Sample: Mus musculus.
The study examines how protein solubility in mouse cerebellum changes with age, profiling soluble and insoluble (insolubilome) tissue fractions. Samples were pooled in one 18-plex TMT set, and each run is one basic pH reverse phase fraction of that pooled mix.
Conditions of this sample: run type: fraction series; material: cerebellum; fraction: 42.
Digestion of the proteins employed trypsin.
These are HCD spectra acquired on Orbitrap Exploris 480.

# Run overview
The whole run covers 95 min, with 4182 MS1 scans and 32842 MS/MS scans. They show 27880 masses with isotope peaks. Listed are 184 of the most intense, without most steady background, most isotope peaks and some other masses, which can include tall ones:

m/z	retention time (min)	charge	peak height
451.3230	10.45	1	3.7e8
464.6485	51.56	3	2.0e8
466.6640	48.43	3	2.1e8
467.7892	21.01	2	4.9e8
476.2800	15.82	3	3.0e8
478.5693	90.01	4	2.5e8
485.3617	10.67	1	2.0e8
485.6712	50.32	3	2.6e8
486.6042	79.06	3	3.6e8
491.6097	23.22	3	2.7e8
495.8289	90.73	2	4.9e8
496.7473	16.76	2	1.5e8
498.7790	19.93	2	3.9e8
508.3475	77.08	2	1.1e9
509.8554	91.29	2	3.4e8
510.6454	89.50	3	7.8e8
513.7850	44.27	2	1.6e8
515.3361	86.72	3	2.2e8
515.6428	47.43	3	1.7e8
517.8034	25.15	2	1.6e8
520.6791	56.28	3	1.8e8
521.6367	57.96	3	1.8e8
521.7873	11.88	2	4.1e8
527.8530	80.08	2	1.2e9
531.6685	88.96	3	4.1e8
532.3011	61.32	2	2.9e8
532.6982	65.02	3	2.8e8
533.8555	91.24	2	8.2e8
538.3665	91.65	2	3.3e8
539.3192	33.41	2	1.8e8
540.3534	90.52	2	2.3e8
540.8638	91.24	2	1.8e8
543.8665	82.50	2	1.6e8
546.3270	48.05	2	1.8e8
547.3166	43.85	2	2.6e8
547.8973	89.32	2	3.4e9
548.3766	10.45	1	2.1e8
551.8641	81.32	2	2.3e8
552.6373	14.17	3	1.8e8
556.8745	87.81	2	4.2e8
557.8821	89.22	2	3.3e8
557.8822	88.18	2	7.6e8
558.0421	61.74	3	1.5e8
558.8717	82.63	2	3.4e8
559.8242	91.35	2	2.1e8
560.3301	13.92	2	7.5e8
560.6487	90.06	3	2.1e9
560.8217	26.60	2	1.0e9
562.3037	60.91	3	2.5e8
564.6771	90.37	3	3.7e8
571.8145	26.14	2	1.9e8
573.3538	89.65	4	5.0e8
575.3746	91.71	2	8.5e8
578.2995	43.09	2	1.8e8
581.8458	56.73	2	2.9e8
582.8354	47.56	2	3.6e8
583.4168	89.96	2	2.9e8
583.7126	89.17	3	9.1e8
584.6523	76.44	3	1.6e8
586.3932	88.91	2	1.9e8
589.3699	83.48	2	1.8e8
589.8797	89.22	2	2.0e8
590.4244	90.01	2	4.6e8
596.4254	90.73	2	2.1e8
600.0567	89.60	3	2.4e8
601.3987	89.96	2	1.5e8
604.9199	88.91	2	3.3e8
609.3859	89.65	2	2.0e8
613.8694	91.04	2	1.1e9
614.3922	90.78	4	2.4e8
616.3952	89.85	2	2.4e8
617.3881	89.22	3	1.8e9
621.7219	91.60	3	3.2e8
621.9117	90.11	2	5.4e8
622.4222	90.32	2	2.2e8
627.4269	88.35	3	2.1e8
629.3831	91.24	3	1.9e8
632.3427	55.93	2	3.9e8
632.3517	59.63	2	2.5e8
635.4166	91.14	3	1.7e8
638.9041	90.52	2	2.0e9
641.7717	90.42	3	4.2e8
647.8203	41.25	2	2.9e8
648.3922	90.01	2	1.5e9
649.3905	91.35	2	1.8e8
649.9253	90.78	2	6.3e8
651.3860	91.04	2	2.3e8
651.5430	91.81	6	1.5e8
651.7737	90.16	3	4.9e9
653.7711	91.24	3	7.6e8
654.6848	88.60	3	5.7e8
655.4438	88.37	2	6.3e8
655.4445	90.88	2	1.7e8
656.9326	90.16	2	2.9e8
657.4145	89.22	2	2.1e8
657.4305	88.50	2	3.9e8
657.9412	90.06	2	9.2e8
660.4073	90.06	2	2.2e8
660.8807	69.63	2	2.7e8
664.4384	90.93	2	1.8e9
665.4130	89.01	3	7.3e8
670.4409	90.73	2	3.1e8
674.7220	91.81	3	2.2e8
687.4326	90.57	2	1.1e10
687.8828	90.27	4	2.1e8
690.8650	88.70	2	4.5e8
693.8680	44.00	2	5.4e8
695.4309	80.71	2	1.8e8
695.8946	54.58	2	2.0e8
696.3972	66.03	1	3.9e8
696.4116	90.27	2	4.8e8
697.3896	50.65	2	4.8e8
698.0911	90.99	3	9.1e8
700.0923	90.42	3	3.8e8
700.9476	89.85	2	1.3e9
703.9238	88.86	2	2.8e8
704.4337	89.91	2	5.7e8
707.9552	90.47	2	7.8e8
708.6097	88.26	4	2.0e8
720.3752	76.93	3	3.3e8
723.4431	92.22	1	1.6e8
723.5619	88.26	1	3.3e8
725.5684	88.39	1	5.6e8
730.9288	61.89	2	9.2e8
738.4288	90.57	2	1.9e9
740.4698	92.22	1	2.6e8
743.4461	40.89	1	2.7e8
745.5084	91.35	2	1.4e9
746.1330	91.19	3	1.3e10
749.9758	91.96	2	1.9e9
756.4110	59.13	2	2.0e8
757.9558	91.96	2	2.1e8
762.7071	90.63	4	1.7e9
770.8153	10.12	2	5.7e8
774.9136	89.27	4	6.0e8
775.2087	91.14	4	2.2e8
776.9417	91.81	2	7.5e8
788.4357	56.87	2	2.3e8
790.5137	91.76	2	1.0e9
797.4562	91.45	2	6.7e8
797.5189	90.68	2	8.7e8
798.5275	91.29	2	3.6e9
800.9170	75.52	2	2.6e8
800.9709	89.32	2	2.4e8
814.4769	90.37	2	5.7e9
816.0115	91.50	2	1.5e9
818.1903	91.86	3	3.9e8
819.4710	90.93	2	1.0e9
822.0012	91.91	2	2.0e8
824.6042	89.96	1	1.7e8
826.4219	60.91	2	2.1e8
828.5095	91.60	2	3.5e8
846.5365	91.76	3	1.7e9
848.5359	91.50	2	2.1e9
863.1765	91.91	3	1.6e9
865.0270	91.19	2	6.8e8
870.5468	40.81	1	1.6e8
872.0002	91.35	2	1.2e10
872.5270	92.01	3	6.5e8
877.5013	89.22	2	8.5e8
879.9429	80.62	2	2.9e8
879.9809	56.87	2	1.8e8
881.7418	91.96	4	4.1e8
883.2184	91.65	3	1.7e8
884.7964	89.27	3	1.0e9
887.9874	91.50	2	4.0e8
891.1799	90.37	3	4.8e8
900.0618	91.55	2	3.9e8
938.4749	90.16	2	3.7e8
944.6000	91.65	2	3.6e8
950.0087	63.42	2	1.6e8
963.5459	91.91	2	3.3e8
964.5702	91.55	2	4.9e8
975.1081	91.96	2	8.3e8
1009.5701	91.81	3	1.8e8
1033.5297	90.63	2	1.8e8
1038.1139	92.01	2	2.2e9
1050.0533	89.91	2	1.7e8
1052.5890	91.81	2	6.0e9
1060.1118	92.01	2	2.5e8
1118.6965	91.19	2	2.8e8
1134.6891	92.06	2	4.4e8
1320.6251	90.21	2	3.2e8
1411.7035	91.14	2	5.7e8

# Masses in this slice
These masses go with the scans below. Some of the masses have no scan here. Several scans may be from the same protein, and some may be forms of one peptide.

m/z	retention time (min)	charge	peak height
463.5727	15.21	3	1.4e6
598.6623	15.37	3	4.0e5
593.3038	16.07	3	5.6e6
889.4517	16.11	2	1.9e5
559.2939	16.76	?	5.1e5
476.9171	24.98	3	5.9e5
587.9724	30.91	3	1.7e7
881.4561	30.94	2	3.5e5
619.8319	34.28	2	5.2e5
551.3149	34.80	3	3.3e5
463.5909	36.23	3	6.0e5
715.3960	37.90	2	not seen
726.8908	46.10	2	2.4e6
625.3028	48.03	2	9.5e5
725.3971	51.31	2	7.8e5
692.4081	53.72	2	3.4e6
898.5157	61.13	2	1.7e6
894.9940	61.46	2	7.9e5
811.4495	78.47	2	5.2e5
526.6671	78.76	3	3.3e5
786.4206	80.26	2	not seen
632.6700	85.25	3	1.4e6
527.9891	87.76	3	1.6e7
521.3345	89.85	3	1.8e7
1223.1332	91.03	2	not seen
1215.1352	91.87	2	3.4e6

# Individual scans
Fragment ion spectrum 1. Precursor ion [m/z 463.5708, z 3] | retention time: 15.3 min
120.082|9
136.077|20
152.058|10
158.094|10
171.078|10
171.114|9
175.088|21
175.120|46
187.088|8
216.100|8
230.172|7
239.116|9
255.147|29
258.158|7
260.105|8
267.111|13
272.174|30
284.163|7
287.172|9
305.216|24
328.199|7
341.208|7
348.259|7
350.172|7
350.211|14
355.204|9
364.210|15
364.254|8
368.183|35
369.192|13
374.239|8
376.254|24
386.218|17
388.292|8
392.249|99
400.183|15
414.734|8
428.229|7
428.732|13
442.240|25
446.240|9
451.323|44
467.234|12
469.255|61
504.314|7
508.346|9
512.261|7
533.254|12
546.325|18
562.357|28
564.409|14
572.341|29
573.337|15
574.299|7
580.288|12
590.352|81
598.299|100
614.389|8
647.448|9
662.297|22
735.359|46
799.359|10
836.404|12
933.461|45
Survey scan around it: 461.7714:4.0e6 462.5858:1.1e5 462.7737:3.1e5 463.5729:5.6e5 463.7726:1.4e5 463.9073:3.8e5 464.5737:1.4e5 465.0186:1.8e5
Annotation:
m/z 175.12: y(1)
m/z 272.17: y(2)
m/z 386.22: y(3)
m/z 533.25: y(4)
m/z 662.30: y(5)
m/z 799.36: y(6)
m/z 400.18: y(6)++
m/z 392.25: b(1)
m/z 590.35: b(3)
m/z 364.21: b(4)++
m/z 428.73: b(5)++
m/z 158.09: y(1)-NH3
m/z 255.15: y(2)-NH3
m/z 369.19: y(3)-NH3
m/z 469.26: y(4)-CH4SO
m/z 598.30: y(5)-CH4SO
m/z 735.36: y(6)-CH4SO
m/z 368.18: y(6)-CH4SO++
m/z 836.40: y(7)-CH4SO
m/z 933.46: y(8)-CH4SO
m/z 572.34: b(3)-H2O
m/z 355.20: b(4)-H2O++
m/z 364.25: a(1)
m/z 562.36: a(3)
m/z 442.24: precursor-CH4SO+++
m/z 305.22: cleaved tag
Proposed peptides:
* (+304.21)-SPTHEM(+15.99)NPR, 99%

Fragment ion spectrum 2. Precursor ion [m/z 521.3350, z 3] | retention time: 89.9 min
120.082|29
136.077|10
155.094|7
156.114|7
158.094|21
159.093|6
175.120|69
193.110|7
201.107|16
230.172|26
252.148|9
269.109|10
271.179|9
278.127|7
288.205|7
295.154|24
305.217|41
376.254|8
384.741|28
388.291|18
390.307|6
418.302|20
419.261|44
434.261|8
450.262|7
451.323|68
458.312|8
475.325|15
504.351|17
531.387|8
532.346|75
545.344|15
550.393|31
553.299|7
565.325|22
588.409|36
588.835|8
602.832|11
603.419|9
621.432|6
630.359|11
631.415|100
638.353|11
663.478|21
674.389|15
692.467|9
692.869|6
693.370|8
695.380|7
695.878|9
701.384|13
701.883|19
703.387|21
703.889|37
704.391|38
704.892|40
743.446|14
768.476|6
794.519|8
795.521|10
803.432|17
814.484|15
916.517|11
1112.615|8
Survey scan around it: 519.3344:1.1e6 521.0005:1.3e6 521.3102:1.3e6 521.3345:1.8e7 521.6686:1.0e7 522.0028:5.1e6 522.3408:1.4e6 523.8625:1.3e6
Annotation:
m/z 451.32: y(1)
m/z 550.39: y(2)
m/z 663.48: y(3)
m/z 794.52: y(4)
m/z 419.26: b(1)
m/z 532.35: b(2)
m/z 631.42: b(3)
m/z 768.48: b(4)
m/z 384.74: b(4)++
m/z 450.26: b(5)++
m/z 504.35: a(2)
m/z 603.42: a(3)
m/z 305.22: cleaved tag
Proposed peptides:
* (+304.21)-NIVHMLVK(+304.21), 99%

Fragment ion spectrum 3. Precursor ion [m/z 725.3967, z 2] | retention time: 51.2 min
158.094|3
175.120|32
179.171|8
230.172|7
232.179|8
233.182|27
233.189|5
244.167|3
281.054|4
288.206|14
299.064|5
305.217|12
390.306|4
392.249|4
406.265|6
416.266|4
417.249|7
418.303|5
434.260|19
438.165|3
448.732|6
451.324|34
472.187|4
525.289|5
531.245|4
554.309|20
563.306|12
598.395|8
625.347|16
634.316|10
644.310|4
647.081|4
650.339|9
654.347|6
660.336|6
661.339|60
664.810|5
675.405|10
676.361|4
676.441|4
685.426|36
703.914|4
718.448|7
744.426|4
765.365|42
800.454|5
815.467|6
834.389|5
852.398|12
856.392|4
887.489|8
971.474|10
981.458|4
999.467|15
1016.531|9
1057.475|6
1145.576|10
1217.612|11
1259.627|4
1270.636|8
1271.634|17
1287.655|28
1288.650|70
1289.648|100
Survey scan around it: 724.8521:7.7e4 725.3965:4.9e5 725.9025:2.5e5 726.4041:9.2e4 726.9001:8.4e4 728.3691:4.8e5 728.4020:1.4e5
Annotation:
m/z 451.32: y(1)
m/z 598.40: y(2)
m/z 685.43: y(3)
m/z 800.45: y(4)
m/z 887.49: y(5)
m/z 1016.53: y(6)
m/z 434.26: b(1)
m/z 563.31: b(2)
m/z 650.34: b(3)
m/z 765.37: b(4)
m/z 852.40: b(5)
m/z 999.47: b(6)
m/z 834.39: b(5)-H2O
m/z 981.46: b(6)-H2O
m/z 406.27: a(1)
m/z 971.47: a(6)
m/z 305.22: cleaved tag
Proposed peptides:
* (+304.21)-EESDSFK(+304.21), 99%

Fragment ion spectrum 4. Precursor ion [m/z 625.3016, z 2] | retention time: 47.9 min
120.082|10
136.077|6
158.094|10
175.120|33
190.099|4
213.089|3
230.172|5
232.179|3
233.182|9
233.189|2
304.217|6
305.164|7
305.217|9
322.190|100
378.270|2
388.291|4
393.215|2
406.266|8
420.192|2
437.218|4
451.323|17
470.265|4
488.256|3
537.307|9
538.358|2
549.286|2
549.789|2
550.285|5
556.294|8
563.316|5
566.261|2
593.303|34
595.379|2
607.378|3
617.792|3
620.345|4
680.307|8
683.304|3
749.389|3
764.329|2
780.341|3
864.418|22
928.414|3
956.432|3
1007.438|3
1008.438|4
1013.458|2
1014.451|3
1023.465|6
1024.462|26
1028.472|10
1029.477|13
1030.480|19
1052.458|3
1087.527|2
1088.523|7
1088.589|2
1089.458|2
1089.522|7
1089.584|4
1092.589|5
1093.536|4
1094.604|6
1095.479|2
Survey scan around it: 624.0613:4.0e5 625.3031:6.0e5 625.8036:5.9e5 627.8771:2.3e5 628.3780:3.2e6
Annotation:
m/z 175.12: y(1)
m/z 322.19: y(2)
m/z 437.22: y(3)
m/z 566.26: y(4)
m/z 406.27: b(1)
m/z 537.31: b(2)
m/z 928.41: b(5)
m/z 158.09: y(1)-NH3
m/z 305.16: y(2)-NH3
m/z 420.19: y(3)-NH3
m/z 780.34: y(6)-CH4SO
m/z 620.35: b(3)-CH4SO
m/z 749.39: b(4)-CH4SO
m/z 864.42: b(5)-CH4SO
m/z 378.27: a(1)
m/z 593.30: precursor-CH4SO++
m/z 120.08: immonium F
m/z 305.22: cleaved tag
Proposed peptides:
* (+304.21)-TMM(+15.99)EDFR, 95%

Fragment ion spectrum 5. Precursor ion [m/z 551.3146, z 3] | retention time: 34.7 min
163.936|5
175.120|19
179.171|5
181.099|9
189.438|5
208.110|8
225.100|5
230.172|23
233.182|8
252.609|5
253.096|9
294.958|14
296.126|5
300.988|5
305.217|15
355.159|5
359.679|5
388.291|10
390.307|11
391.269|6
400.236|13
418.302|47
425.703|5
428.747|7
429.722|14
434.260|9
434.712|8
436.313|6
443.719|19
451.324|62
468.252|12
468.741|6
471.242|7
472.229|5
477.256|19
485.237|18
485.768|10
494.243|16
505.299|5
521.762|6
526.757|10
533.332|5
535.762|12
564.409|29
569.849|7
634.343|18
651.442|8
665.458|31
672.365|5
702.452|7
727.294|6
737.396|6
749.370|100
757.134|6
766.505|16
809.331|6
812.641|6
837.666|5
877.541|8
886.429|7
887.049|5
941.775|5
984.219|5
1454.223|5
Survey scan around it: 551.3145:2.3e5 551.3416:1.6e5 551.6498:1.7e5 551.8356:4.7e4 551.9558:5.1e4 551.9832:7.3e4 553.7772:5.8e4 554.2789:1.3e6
Annotation:
m/z 451.32: y(1)
m/z 564.41: y(2)
m/z 665.46: y(3)
m/z 766.51: y(4)
m/z 434.26: b(1)
m/z 505.30: b(2)
m/z 634.34: b(3)
m/z 749.37: b(4)
m/z 886.43: b(5)
m/z 443.72: b(5)++
m/z 494.24: b(6)++
m/z 434.71: b(5)-H2O++
m/z 485.24: b(6)-H2O++
m/z 535.76: b(7)-H2O++
m/z 225.10: int. DH-CO
m/z 253.10: int. DH
m/z 305.22: cleaved tag
Proposed peptides:
* (+304.21)-EAEDHTTIK(+304.21), 99%

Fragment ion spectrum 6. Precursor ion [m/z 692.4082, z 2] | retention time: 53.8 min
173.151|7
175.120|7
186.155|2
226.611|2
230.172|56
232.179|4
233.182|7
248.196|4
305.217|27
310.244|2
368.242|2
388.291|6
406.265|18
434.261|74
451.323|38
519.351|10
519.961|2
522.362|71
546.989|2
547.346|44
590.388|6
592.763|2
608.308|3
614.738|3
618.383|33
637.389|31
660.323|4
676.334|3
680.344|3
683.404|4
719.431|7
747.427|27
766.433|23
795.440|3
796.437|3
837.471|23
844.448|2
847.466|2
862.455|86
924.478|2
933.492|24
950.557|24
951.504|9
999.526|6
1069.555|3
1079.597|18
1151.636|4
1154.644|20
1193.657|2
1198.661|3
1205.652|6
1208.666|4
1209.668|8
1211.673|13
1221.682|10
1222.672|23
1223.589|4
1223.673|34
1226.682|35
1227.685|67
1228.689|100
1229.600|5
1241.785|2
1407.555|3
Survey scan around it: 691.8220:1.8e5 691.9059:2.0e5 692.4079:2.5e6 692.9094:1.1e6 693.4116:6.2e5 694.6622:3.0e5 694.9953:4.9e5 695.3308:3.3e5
Annotation:
m/z 451.32: y(1)
m/z 637.39: y(3)
m/z 766.43: y(4)
m/z 837.47: y(5)
m/z 950.56: y(6)
m/z 434.26: b(1)
m/z 547.35: b(2)
m/z 618.38: b(3)
m/z 747.43: b(4)
m/z 933.49: b(6)
m/z 406.27: a(1)
m/z 519.35: a(2)
m/z 590.39: a(3)
m/z 719.43: a(4)
m/z 683.40: precursor-H2O++
m/z 305.22: cleaved tag
Proposed peptides:
* (+304.21)-ELAEGEK(+304.21), 95%

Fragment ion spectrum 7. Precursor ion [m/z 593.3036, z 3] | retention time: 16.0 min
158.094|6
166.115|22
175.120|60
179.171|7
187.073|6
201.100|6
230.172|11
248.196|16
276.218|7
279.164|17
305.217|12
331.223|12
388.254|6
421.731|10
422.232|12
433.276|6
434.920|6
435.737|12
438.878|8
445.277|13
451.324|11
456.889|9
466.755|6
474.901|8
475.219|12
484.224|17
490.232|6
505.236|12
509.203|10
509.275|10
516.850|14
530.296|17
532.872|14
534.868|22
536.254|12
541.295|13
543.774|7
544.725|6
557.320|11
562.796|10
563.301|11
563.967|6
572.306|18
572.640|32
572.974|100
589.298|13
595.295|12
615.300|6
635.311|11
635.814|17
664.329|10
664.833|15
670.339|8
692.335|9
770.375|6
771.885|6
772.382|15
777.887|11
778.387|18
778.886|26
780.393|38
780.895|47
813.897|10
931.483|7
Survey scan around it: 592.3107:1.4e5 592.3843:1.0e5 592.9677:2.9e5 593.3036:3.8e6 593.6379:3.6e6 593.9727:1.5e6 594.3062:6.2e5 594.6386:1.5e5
Annotation:
m/z 175.12: y(1)
m/z 331.22: y(2)
m/z 166.12: y(2)++
m/z 557.32: y(4)
m/z 279.16: y(4)++
m/z 421.73: y(7)++
m/z 509.28: b(2)
m/z 158.09: y(1)-NH3
m/z 445.28: b(2)-CH4SO
m/z 305.22: cleaved tag
Proposed peptides:
* (+304.21)-M(+15.99)GPSGGEGVEPERR, 90%

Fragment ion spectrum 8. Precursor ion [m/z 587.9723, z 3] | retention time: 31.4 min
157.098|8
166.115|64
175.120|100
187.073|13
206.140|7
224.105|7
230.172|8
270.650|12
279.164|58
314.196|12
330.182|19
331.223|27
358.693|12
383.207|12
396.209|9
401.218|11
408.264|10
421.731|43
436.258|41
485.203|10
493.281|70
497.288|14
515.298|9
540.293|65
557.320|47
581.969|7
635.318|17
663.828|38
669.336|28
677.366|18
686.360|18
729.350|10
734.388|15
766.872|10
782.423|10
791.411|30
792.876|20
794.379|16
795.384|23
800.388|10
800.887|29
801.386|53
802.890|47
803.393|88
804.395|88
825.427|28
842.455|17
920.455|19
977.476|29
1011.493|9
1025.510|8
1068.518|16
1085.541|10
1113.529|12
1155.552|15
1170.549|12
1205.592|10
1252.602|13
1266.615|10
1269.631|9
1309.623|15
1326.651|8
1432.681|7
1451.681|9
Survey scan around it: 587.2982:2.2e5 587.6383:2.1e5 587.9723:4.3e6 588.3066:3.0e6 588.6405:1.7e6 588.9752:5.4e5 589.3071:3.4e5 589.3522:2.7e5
Relative to scan 7, the neutral mass is about 15.99 Da lighter. Recurring here: that scan's y(1), y(2), y(2)++, y(4), y(4)++ and y(7)++. Shifted by that mass: scan 7's b(2) to 493.28.
Annotation:
m/z 175.12: y(1)
m/z 331.22: y(2)
m/z 166.12: y(2)++
m/z 557.32: y(4)
m/z 279.16: y(4)++
m/z 686.36: y(5)
m/z 842.46: y(7)
m/z 421.73: y(7)++
m/z 1085.54: y(10)
m/z 1269.63: y(12)
m/z 635.32: y(12)++
m/z 1326.65: y(13)
m/z 663.83: y(13)++
m/z 436.26: b(1)
m/z 493.28: b(2)
m/z 677.37: b(4)
m/z 734.39: b(5)
m/z 791.41: b(6)
m/z 920.46: b(7)
m/z 977.48: b(8)
m/z 1205.59: b(10)
m/z 314.20: y(2)-NH3
m/z 540.29: y(4)-NH3
m/z 270.65: y(4)-NH3++
m/z 669.34: y(5)-NH3
m/z 825.43: y(7)-NH3
m/z 1011.49: y(9)-NH3
m/z 1068.52: y(10)-NH3
m/z 1155.55: y(11)-NH3
m/z 1252.60: y(12)-NH3
m/z 1309.62: y(13)-NH3
m/z 408.26: a(1)
m/z 581.97: precursor-H2O+++
m/z 157.10: int. GV
m/z 187.07: int. GE
m/z 383.21: int. PER
m/z 485.20: int. PSGGEG
Proposed peptides:
* (+304.21)-MGPSGGEGVEPERR, 99%

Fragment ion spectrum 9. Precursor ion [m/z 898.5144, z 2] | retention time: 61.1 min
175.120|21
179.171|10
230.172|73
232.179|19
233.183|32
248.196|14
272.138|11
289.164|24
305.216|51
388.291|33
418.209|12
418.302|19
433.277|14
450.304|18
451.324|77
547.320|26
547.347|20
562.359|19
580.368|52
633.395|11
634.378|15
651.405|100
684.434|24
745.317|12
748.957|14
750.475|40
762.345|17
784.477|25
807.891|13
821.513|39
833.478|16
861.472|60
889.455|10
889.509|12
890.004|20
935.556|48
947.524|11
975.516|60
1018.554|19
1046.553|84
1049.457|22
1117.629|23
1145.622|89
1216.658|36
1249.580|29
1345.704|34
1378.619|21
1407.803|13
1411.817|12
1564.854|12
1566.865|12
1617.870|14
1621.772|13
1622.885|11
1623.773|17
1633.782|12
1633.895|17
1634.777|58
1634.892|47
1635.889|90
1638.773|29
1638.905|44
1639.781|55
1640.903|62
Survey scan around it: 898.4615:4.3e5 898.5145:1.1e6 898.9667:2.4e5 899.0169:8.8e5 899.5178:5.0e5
Annotation:
m/z 451.32: y(1)
m/z 580.37: y(2)
m/z 651.41: y(3)
m/z 750.48: y(4)
m/z 821.51: y(5)
m/z 935.56: y(6)
m/z 684.43: y(7)++
m/z 748.96: y(8)++
m/z 784.48: y(9)++
m/z 861.47: b(5)
m/z 975.52: b(6)
m/z 1046.55: b(7)
m/z 1145.62: b(8)
m/z 1216.66: b(9)
m/z 1345.70: b(10)
m/z 562.36: y(2)-H2O
m/z 633.40: y(3)-H2O
m/z 634.38: y(3)-NH3
m/z 833.48: y(10)-NH3++
m/z 947.52: a(6)
m/z 1018.55: a(7)
m/z 1117.63: a(8)
m/z 889.51: precursor-H2O++
m/z 890.00: precursor-NH3++
m/z 305.22: cleaved tag
Proposed peptides:
* (+42.01)-ADAEK(+304.21)NAVAEK(+304.21), 99%

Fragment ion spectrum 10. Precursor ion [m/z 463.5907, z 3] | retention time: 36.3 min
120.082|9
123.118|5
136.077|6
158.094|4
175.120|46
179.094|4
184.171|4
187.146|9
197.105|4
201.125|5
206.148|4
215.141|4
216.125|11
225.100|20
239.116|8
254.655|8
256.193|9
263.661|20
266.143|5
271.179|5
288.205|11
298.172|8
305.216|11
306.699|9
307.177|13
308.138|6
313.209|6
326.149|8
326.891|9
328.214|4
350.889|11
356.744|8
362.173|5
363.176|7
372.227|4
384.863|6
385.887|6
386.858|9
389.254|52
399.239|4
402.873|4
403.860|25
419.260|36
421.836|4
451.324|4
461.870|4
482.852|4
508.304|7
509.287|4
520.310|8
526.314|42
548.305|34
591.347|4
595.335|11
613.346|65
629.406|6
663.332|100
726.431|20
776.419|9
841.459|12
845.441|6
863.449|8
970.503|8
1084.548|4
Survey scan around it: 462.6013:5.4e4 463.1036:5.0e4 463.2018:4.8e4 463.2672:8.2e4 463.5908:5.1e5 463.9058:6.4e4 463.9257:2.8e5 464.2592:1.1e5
Annotation:
m/z 175.12: y(1)
m/z 288.21: y(2)
m/z 389.25: y(3)
m/z 526.31: y(4)
m/z 263.66: y(4)++
m/z 613.35: y(5)
m/z 307.18: y(5)++
m/z 726.43: y(6)
m/z 841.46: y(7)
m/z 970.50: y(8)
m/z 419.26: b(1)
m/z 548.31: b(2)
m/z 663.33: b(3)
m/z 776.42: b(4)
m/z 863.45: b(5)
m/z 158.09: y(1)-NH3
m/z 271.18: y(2)-NH3
m/z 372.23: y(3)-NH3
m/z 508.30: y(4)-H2O
m/z 509.29: y(4)-NH3
m/z 254.66: y(4)-H2O++
m/z 595.34: y(5)-H2O
m/z 298.17: y(5)-H2O++
m/z 845.44: b(5)-H2O
m/z 520.31: a(2)
m/z 187.15: int. TL-CO
m/z 197.11: int. SH-CO
m/z 201.13: int. LS
m/z 215.14: int. TL
m/z 225.10: int. SH
m/z 239.12: int. HT
m/z 308.14: int. SHT-H2O
m/z 326.15: int. SHT
m/z 305.22: cleaved tag
Proposed peptides:
* (+304.21)-NEDLSHTLR, 99%

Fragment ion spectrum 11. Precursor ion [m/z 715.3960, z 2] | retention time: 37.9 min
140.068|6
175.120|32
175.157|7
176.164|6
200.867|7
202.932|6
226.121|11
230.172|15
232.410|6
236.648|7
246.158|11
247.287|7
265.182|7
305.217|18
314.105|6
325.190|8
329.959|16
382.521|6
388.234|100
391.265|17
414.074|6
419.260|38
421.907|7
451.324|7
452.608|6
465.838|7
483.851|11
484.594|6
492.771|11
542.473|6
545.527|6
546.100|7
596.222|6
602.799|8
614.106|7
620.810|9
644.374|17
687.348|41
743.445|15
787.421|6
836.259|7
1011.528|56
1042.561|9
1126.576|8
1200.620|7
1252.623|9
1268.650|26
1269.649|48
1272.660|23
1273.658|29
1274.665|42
Annotation:
m/z 175.12: y(1)
m/z 388.23: y(4)
m/z 687.35: y(7)
m/z 1011.53: y(10)
m/z 419.26: b(1)
m/z 644.37: b(3)
m/z 743.45: b(4)
m/z 1042.56: b(7)
m/z 391.27: a(1)
m/z 226.12: int. PQ
m/z 325.19: int. PQV
m/z 305.22: cleaved tag
Proposed peptides:
* (+304.21)-NPQVPSDGGVR, 98%

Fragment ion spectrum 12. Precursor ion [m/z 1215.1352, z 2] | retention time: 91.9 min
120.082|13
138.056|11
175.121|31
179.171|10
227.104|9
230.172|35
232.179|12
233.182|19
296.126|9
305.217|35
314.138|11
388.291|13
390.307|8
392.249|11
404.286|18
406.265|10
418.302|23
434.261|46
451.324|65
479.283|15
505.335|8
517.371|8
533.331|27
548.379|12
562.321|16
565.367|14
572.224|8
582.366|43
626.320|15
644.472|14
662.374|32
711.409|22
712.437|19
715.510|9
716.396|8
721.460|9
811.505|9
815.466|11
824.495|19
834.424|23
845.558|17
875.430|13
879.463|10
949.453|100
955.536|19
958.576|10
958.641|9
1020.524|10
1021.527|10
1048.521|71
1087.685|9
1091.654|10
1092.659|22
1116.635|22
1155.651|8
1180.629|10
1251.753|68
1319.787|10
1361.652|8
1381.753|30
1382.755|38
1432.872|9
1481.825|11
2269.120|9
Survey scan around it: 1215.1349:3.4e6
Annotation:
m/z 451.32: y(1)
m/z 582.37: y(2)
m/z 711.41: y(3)
m/z 824.50: y(4)
m/z 955.54: y(5)
m/z 1155.65: y(7)
m/z 1381.75: y(9)
m/z 434.26: b(1)
m/z 533.33: b(2)
m/z 662.37: b(3)
m/z 834.42: b(5)
m/z 949.45: b(6)
m/z 1048.52: b(7)
m/z 1361.65: b(10)
m/z 406.27: a(1)
m/z 505.34: a(2)
m/z 1020.52: a(7)
m/z 227.10: int. PE
m/z 296.13: int. PES-H2O
m/z 314.14: int. PES
m/z 305.22: cleaved tag
m/z 1021.53: a(7) iso1
m/z 1382.76: y(9) iso1
Proposed peptides:
* (+304.21)-EVEGDDVPESIMLEMK(+304.21), 99%

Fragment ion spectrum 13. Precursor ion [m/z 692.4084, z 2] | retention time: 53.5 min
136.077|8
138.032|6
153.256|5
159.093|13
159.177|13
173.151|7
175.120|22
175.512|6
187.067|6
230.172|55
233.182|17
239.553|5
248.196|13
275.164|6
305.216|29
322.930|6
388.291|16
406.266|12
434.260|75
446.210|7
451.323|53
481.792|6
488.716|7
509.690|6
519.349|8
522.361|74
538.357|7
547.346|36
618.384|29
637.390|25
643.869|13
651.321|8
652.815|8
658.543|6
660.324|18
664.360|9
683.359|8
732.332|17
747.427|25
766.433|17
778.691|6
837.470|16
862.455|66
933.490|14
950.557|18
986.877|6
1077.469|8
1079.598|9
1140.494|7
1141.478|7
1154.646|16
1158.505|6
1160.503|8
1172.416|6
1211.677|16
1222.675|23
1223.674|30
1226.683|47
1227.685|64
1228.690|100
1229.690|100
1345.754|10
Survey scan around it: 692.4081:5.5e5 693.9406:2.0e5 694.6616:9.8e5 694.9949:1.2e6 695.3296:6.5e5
Same precursor as scan 6 and at about the same time. The peaks in common include that scan's b(3), b(4), b(6), y(1), y(3), y(4), y(5) and y(6).
Annotation:
m/z 451.32: y(1)
m/z 637.39: y(3)
m/z 766.43: y(4)
m/z 837.47: y(5)
m/z 950.56: y(6)
m/z 434.26: b(1)
m/z 547.35: b(2)
m/z 618.38: b(3)
m/z 747.43: b(4)
m/z 933.49: b(6)
m/z 406.27: a(1)
m/z 519.35: a(2)
m/z 305.22: cleaved tag
Proposed peptides:
* (+304.21)-ELAEGEK(+304.21), 95%

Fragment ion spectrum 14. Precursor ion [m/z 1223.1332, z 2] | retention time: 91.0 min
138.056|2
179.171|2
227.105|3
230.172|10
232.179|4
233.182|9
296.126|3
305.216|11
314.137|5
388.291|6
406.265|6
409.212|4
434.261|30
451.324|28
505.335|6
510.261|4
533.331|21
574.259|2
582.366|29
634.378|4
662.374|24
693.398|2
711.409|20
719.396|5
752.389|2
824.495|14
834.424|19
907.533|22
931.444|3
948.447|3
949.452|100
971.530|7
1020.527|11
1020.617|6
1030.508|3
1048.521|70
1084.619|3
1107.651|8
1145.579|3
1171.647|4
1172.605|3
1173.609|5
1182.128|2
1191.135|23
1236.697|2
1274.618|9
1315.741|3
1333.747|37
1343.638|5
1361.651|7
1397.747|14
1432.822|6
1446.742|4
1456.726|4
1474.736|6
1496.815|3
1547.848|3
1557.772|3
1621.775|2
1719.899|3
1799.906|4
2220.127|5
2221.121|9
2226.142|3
Compared with scan 12, this peptide measures about 16.00 Da heavier. Recurring here: that scan's b(5), b(6), b(7), b(10), y(1), y(2), y(3) and y(4). Shifted by that mass: that scan's y(5) to 971.53, y(7) to 1171.65, y(9) to 1397.75.
Annotation:
m/z 451.32: y(1)
m/z 582.37: y(2)
m/z 711.41: y(3)
m/z 824.50: y(4)
m/z 971.53: y(5)
m/z 1084.62: y(6)
m/z 1171.65: y(7)
m/z 1397.75: y(9)
m/z 1496.82: y(10)
m/z 434.26: b(1)
m/z 533.33: b(2)
m/z 662.37: b(3)
m/z 719.40: b(4)
m/z 834.42: b(5)
m/z 949.45: b(6)
m/z 1048.52: b(7)
m/z 1145.58: b(8)
m/z 1274.62: b(9)
m/z 1361.65: b(10)
m/z 1474.74: b(11)
m/z 1621.78: b(12)
m/z 693.40: y(3)-H2O
m/z 907.53: y(5)-CH4SO
m/z 1020.62: y(6)-CH4SO
m/z 1107.65: y(7)-CH4SO
m/z 1236.70: y(8)-CH4SO
m/z 1333.75: y(9)-CH4SO
m/z 1432.82: y(10)-CH4SO
m/z 1547.85: y(11)-CH4SO
m/z 1719.90: y(13)-CH4SO
m/z 931.44: b(6)-H2O
m/z 1030.51: b(7)-H2O
m/z 1343.64: b(10)-H2O
m/z 1456.73: b(11)-H2O
m/z 1557.77: b(12)-CH4SO
m/z 1799.91: b(14)-CH4SO
m/z 406.27: a(1)
m/z 505.34: a(2)
m/z 634.38: a(3)
m/z 1020.53: a(7)
m/z 1446.74: a(11)
m/z 1191.14: precursor-CH4SO++
m/z 227.11: int. PE
m/z 296.13: int. PES-H2O
m/z 314.14: int. PES
m/z 574.26: int. PESIM(+15.99)
m/z 305.22: cleaved tag
Proposed peptides:
* (+304.21)-EVEGDDVPESIM(+15.99)LEMK(+304.21), 99%

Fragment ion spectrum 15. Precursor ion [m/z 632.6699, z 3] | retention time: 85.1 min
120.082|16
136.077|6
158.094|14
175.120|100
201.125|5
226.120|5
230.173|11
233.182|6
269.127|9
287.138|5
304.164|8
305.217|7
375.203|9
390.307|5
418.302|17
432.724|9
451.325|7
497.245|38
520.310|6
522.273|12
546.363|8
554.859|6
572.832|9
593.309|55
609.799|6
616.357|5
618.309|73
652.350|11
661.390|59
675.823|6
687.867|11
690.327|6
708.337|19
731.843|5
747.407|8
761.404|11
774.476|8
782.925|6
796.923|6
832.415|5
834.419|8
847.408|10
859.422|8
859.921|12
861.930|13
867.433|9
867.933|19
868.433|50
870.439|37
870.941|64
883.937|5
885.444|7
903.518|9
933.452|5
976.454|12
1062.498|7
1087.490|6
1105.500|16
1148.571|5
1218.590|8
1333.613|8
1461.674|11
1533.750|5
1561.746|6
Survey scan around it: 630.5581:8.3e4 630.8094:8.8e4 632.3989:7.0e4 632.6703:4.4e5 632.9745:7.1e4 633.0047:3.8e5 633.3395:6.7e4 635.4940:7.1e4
Annotation:
m/z 175.12: y(1)
m/z 304.16: y(2)
m/z 375.20: y(3)
m/z 522.27: y(4)
m/z 593.31: y(5)
m/z 708.34: y(6)
m/z 432.72: y(7)++
m/z 497.25: y(8)++
m/z 618.31: y(10)++
m/z 675.82: y(11)++
m/z 418.30: b(1)
m/z 546.36: b(2)
m/z 661.39: b(3)
m/z 774.48: b(4)
m/z 903.52: b(5)
m/z 652.35: b(8)++
m/z 687.87: b(9)++
m/z 761.40: b(10)++
m/z 796.92: b(11)++
m/z 158.09: y(1)-NH3
m/z 287.14: y(2)-NH3
m/z 690.33: y(6)-H2O
m/z 847.41: y(7)-NH3
m/z 976.45: y(8)-NH3
m/z 1105.50: y(9)-NH3
m/z 1218.59: y(10)-NH3
m/z 609.80: y(10)-NH3++
m/z 1333.61: y(11)-NH3
m/z 1461.67: y(12)-NH3
m/z 390.31: a(1)
m/z 120.08: immonium F
m/z 305.22: cleaved tag
Proposed peptides:
* (+304.21)-LQDLEERDAFAER, 99%

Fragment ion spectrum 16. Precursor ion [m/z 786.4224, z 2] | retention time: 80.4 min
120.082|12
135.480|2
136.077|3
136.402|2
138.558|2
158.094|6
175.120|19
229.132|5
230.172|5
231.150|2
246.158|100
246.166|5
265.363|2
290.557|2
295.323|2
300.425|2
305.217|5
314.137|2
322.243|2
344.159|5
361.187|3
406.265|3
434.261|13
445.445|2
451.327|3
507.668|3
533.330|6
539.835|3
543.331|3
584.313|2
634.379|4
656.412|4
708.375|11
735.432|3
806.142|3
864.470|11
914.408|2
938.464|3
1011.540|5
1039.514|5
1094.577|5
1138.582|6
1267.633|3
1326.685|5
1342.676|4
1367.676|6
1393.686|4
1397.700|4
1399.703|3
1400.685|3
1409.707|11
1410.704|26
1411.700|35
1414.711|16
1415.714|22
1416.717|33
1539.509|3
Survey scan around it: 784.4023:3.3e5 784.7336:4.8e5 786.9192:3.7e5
Annotation:
m/z 175.12: y(1)
m/z 246.16: y(2)
m/z 361.19: y(3)
m/z 708.38: y(6)
m/z 938.46: y(8)
m/z 1039.51: y(9)
m/z 1138.58: y(10)
m/z 434.26: b(1)
m/z 533.33: b(2)
m/z 634.38: b(3)
m/z 735.43: b(4)
m/z 864.47: b(5)
m/z 1011.54: b(6)
m/z 1326.69: b(9)
m/z 158.09: y(1)-NH3
m/z 229.13: y(2)-NH3
m/z 344.16: y(3)-NH3
m/z 1094.58: b(7)-H2O
m/z 406.27: a(1)
m/z 120.08: immonium F
m/z 305.22: cleaved tag
Proposed peptides:
* (+304.21)-EVTTEFTVDAR, 99%

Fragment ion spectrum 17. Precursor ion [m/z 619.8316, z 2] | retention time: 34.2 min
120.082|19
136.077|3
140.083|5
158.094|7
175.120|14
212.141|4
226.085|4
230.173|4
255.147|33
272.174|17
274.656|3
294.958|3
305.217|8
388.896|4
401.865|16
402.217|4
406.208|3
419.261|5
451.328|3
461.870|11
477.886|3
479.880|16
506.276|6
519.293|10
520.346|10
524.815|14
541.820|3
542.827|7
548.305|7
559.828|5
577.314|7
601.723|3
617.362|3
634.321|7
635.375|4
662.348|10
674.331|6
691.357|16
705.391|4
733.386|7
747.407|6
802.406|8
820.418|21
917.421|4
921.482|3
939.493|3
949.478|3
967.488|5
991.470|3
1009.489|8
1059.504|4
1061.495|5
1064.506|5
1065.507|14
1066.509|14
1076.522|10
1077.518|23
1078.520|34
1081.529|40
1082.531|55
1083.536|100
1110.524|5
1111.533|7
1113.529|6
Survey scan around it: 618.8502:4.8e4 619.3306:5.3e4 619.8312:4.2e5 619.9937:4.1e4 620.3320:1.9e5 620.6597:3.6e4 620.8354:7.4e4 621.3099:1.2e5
Annotation:
m/z 175.12: y(1)
m/z 272.17: y(2)
m/z 506.28: y(4)
m/z 577.31: y(5)
m/z 691.36: y(6)
m/z 419.26: b(1)
m/z 548.31: b(2)
m/z 662.35: b(3)
m/z 733.39: b(4)
m/z 820.42: b(5)
m/z 967.49: b(6)
m/z 158.09: y(1)-NH3
m/z 255.15: y(2)-NH3
m/z 402.22: y(3)-NH3
m/z 674.33: y(6)-NH3
m/z 802.41: b(5)-H2O
m/z 949.48: b(6)-H2O
m/z 705.39: a(4)
m/z 939.49: a(6)
m/z 120.08: immonium F
m/z 305.22: cleaved tag
Proposed peptides:
* (+304.21)-NENASFPR, 99%

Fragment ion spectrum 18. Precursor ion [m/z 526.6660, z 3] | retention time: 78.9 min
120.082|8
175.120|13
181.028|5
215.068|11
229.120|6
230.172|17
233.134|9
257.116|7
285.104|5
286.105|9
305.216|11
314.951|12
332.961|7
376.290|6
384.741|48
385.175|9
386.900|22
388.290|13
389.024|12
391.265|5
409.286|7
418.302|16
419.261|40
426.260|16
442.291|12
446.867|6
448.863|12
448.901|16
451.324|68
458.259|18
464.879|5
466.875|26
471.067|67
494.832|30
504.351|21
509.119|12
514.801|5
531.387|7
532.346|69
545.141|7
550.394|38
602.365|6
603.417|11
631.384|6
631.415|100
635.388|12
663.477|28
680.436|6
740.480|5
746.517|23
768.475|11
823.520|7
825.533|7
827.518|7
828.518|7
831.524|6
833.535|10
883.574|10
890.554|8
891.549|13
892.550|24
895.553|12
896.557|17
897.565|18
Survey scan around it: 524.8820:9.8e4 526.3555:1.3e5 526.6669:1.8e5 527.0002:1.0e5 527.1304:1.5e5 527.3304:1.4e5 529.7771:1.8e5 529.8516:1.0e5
Compared with scan 2, this peptide measures about 15.99 Da heavier. Recurring here: that scan's b(1), b(2), b(3), b(4), b(4)++, y(1), y(2) and y(3). Shifted by that mass, divided by the ion's charge: scan 2's b(5)++ to 458.26.
Annotation:
m/z 451.32: y(1)
m/z 550.39: y(2)
m/z 663.48: y(3)
m/z 419.26: b(1)
m/z 532.35: b(2)
m/z 631.42: b(3)
m/z 768.48: b(4)
m/z 384.74: b(4)++
m/z 458.26: b(5)++
m/z 514.80: b(6)++
m/z 746.52: y(4)-CH4SO
m/z 883.57: y(5)-CH4SO
m/z 391.27: a(1)
m/z 504.35: a(2)
m/z 603.42: a(3)
m/z 740.48: a(4)
m/z 285.10: int. HM(+15.99)
m/z 305.22: cleaved tag
Proposed peptides:
* (+304.21)-NIVHM(+15.99)LVK(+304.21), 99%

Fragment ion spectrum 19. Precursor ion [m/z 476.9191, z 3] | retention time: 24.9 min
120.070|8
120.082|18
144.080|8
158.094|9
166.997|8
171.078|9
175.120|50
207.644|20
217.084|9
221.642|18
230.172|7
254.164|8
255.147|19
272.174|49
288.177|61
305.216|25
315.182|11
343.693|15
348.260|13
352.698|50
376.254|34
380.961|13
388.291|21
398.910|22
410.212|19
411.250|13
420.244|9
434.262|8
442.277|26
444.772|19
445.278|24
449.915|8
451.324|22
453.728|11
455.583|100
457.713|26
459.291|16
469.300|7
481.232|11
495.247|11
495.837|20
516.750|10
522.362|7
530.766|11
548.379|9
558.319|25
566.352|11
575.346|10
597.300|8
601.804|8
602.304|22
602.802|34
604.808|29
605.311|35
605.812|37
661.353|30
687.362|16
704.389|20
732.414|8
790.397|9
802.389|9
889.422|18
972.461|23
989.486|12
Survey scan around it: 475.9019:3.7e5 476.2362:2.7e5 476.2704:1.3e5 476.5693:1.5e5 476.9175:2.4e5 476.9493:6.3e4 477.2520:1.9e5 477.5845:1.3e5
Annotation:
m/z 175.12: y(1)
m/z 272.17: y(2)
m/z 575.35: y(4)
m/z 288.18: y(4)++
m/z 704.39: y(5)
m/z 352.70: y(5)++
m/z 410.21: y(6)++
m/z 453.73: y(7)++
m/z 376.25: b(1)
m/z 158.09: y(1)-NH3
m/z 254.16: y(2)-H2O
m/z 255.15: y(2)-NH3
m/z 411.25: y(3)-NH3
m/z 558.32: y(4)-NH3
m/z 687.36: y(5)-NH3
m/z 343.69: y(5)-H2O++
m/z 802.39: y(6)-NH3
m/z 889.42: y(7)-NH3
m/z 989.49: y(8)-CH4SO
m/z 459.29: b(2)-CH4SO
m/z 661.35: b(4)-CH4SO
m/z 790.40: b(5)-CH4SO
m/z 348.26: a(1)
m/z 455.58: precursor-CH4SO+++
m/z 120.08: immonium F
m/z 305.22: cleaved tag
Proposed peptides:
* (+304.21)-AM(+15.99)SDEFRPR, 90%

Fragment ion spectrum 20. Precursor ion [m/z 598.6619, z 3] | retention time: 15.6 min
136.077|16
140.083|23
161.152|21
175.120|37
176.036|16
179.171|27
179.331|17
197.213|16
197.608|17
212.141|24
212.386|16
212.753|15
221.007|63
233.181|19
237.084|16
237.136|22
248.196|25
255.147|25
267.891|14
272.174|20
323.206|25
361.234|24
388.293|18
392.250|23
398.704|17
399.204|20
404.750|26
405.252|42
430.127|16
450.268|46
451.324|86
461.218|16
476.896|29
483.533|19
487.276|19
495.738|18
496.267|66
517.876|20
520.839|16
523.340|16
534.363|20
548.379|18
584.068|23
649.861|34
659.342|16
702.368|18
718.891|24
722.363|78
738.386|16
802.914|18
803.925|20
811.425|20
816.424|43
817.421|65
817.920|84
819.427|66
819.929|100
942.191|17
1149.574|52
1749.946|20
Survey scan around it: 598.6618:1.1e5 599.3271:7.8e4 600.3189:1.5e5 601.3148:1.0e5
Annotation:
m/z 175.12: y(1)
m/z 272.17: y(2)
m/z 496.27: y(4)
m/z 722.36: y(6)
m/z 1149.57: y(11)
m/z 392.25: b(1)
m/z 323.21: b(3)++
m/z 487.28: b(7)++
m/z 649.86: b(10)++
m/z 255.15: y(2)-NH3
Proposed peptides:
* (+304.21)-SPRPGSSVPEHSPR, 99%

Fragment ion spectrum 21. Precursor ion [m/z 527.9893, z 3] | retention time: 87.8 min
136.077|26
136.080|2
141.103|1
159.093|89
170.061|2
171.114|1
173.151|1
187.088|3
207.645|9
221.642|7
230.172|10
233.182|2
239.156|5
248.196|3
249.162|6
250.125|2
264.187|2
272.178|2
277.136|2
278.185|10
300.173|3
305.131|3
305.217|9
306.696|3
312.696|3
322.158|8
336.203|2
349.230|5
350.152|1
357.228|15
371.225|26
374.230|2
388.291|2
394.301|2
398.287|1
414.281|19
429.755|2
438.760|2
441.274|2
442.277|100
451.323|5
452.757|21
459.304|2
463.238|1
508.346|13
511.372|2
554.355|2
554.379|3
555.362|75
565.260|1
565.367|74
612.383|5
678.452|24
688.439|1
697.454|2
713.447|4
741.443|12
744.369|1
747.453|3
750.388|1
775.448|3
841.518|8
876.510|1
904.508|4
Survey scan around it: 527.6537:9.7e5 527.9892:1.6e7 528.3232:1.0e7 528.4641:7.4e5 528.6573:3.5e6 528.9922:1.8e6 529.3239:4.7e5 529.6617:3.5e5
Annotation:
m/z 451.32: y(1)
m/z 508.35: y(2)
m/z 565.37: y(3)
m/z 678.45: y(4)
m/z 841.52: y(5)
m/z 442.28: b(1)
m/z 221.64: b(1)++
m/z 555.36: b(2)
m/z 278.19: b(2)++
m/z 741.44: b(3)
m/z 371.23: b(3)++
m/z 904.51: b(4)
m/z 452.76: b(4)++
m/z 414.28: a(1)
m/z 713.45: a(3)
m/z 876.51: a(4)
m/z 171.11: int. IG
m/z 272.18: int. IW-CO
m/z 300.17: int. IW
m/z 322.16: int. WY-CO
m/z 350.15: int. WY
m/z 463.24: int. IWY
m/z 136.08: immonium Y
m/z 159.09: immonium W
m/z 305.22: cleaved tag
Proposed peptides:
* (+304.21)-HIWYIGGK(+304.21), 99%

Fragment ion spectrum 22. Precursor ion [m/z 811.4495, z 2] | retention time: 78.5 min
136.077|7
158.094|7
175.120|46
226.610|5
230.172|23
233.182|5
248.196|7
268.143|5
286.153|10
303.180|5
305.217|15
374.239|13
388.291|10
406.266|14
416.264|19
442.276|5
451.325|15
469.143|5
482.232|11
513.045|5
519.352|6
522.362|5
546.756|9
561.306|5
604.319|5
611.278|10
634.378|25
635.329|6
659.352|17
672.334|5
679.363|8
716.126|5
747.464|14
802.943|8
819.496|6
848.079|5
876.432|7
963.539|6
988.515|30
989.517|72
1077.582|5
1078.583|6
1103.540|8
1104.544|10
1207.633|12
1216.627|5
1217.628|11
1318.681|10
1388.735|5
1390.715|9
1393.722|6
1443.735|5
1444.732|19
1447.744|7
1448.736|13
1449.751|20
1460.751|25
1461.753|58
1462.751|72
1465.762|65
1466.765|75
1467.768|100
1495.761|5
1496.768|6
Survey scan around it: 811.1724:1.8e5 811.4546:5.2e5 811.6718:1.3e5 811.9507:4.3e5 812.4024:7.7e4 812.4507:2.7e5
Annotation:
m/z 175.12: y(1)
m/z 303.18: y(2)
m/z 416.26: y(3)
m/z 659.35: y(5)
m/z 988.52: y(8)
m/z 1103.54: y(9)
m/z 1216.63: y(10)
m/z 406.27: b(1)
m/z 519.35: b(2)
m/z 634.38: b(3)
m/z 747.46: b(4)
m/z 963.54: b(6)
m/z 1077.58: b(7)
m/z 158.09: y(1)-NH3
m/z 286.15: y(2)-NH3
m/z 305.22: cleaved tag
m/z 1078.58: b(7) iso1
m/z 1104.54: y(9) iso1
Proposed peptides:
* (+304.21)-TLDISENEIQR, 99%

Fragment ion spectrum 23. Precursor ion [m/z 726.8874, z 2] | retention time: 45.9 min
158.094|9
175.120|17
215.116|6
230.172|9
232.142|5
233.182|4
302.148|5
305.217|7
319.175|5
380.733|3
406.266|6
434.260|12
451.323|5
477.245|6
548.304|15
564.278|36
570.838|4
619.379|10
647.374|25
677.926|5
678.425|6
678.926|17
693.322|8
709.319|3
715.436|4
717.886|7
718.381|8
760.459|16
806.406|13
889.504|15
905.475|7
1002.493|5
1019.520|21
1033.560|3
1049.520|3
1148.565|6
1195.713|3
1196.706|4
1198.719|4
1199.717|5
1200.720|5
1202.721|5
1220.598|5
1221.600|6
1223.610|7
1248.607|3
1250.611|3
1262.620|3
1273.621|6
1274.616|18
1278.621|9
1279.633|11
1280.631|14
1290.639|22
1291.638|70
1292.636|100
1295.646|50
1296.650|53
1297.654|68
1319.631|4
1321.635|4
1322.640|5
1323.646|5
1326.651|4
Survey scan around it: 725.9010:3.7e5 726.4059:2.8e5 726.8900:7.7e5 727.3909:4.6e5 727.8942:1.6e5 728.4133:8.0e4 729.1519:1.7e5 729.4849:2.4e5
Annotation:
m/z 175.12: y(1)
m/z 232.14: y(2)
m/z 319.18: y(3)
m/z 477.25: y(5)
m/z 564.28: y(6)
m/z 693.32: y(7)
m/z 806.41: y(8)
m/z 905.48: y(9)
m/z 1019.52: y(10)
m/z 434.26: b(1)
m/z 548.30: b(2)
m/z 647.37: b(3)
m/z 760.46: b(4)
m/z 889.50: b(5)
m/z 1033.56: b(7)
m/z 158.09: y(1)-NH3
m/z 215.12: y(2)-NH3
m/z 302.15: y(3)-NH3
m/z 1002.49: y(10)-NH3
m/z 406.27: a(1)
m/z 619.38: a(3)
m/z 717.89: precursor-H2O++
m/z 718.38: precursor-NH3++
m/z 305.22: cleaved tag
Proposed peptides:
* (+304.21)-ENVLESGTSGR, 99%

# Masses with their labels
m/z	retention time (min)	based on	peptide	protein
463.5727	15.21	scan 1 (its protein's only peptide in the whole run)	(+304.21)-SPTHEM(+15.99)NPR	Opalin (rests on one peptide)
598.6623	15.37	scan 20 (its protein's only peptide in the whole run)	(+304.21)-SPRPGSSVPEHSPR	Ulk1 (rests on one peptide)
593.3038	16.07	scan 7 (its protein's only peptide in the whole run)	(+304.21)-M(+15.99)GPSGGEGVEPERR	Lasp1 (rests on one peptide)
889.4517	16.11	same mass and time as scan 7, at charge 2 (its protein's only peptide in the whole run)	(+304.21)-M(+15.99)GPSGGEGVEPERR	Lasp1 (rests on one peptide)
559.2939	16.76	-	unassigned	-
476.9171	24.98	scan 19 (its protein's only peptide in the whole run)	(+304.21)-AM(+15.99)SDEFRPR	Irs1 (rests on one peptide)
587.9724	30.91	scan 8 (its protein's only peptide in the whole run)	(+304.21)-MGPSGGEGVEPERR	Lasp1 (rests on one peptide)
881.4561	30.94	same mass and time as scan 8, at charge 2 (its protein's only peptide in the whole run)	(+304.21)-MGPSGGEGVEPERR	Lasp1 (rests on one peptide)
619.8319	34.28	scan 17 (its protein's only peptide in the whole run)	(+304.21)-NENASFPR	Rtn4 (rests on one peptide)
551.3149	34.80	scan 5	(+304.21)-EAEDHTTIK(+304.21)	Kirrel3
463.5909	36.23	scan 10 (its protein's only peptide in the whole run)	(+304.21)-NEDLSHTLR	Jakmip3 (rests on one peptide)
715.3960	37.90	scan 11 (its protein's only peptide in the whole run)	(+304.21)-NPQVPSDGGVR	Trps1 (rests on one peptide)
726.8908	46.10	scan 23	(+304.21)-ENVLESGTSGR	Kirrel3
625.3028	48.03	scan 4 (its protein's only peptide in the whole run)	(+304.21)-TMM(+15.99)EDFR	Eif3b (rests on one peptide)
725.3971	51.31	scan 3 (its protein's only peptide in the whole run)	(+304.21)-EESDSFK(+304.21)	Rsf1 (rests on one peptide)
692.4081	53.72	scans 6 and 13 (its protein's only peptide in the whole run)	(+304.21)-ELAEGEK(+304.21)	Lad1 (rests on one peptide)
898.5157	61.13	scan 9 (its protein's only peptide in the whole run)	(+42.01)-ADAEK(+304.21)NAVAEK(+304.21)	Zwint (rests on one peptide)
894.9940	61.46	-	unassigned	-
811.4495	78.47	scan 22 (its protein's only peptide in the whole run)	(+304.21)-TLDISENEIQR	Lrsam1 (rests on one peptide)
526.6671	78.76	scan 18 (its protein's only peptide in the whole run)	(+304.21)-NIVHM(+15.99)LVK(+304.21)	Kifap3 (rests on one peptide)
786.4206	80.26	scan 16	(+304.21)-EVTTEFTVDAR	Flnc
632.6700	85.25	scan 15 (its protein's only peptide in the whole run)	(+304.21)-LQDLEERDAFAER	Pre-mRNA-splicing factor ATP-dependent RNA helicase DHX16 (Q80TX4) (rests on one peptide)
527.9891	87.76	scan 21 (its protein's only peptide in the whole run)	(+304.21)-HIWYIGGK(+304.21)	Brsk2 (rests on one peptide)
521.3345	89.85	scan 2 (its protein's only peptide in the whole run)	(+304.21)-NIVHMLVK(+304.21)	Kifap3 (rests on one peptide)
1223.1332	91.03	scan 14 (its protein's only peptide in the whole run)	(+304.21)-EVEGDDVPESIM(+15.99)LEMK(+304.21)	Hnrnpul2 (rests on one peptide)
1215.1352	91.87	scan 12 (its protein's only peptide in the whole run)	(+304.21)-EVEGDDVPESIMLEMK(+304.21)	Hnrnpul2 (rests on one peptide)

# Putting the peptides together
- Scans 5 and 23: 2 peptides of Kin of IRRE-like protein 3 (Kirrel3, Q8BR86). These scans cover residues 457-467 and 591-599 of its 778 residues.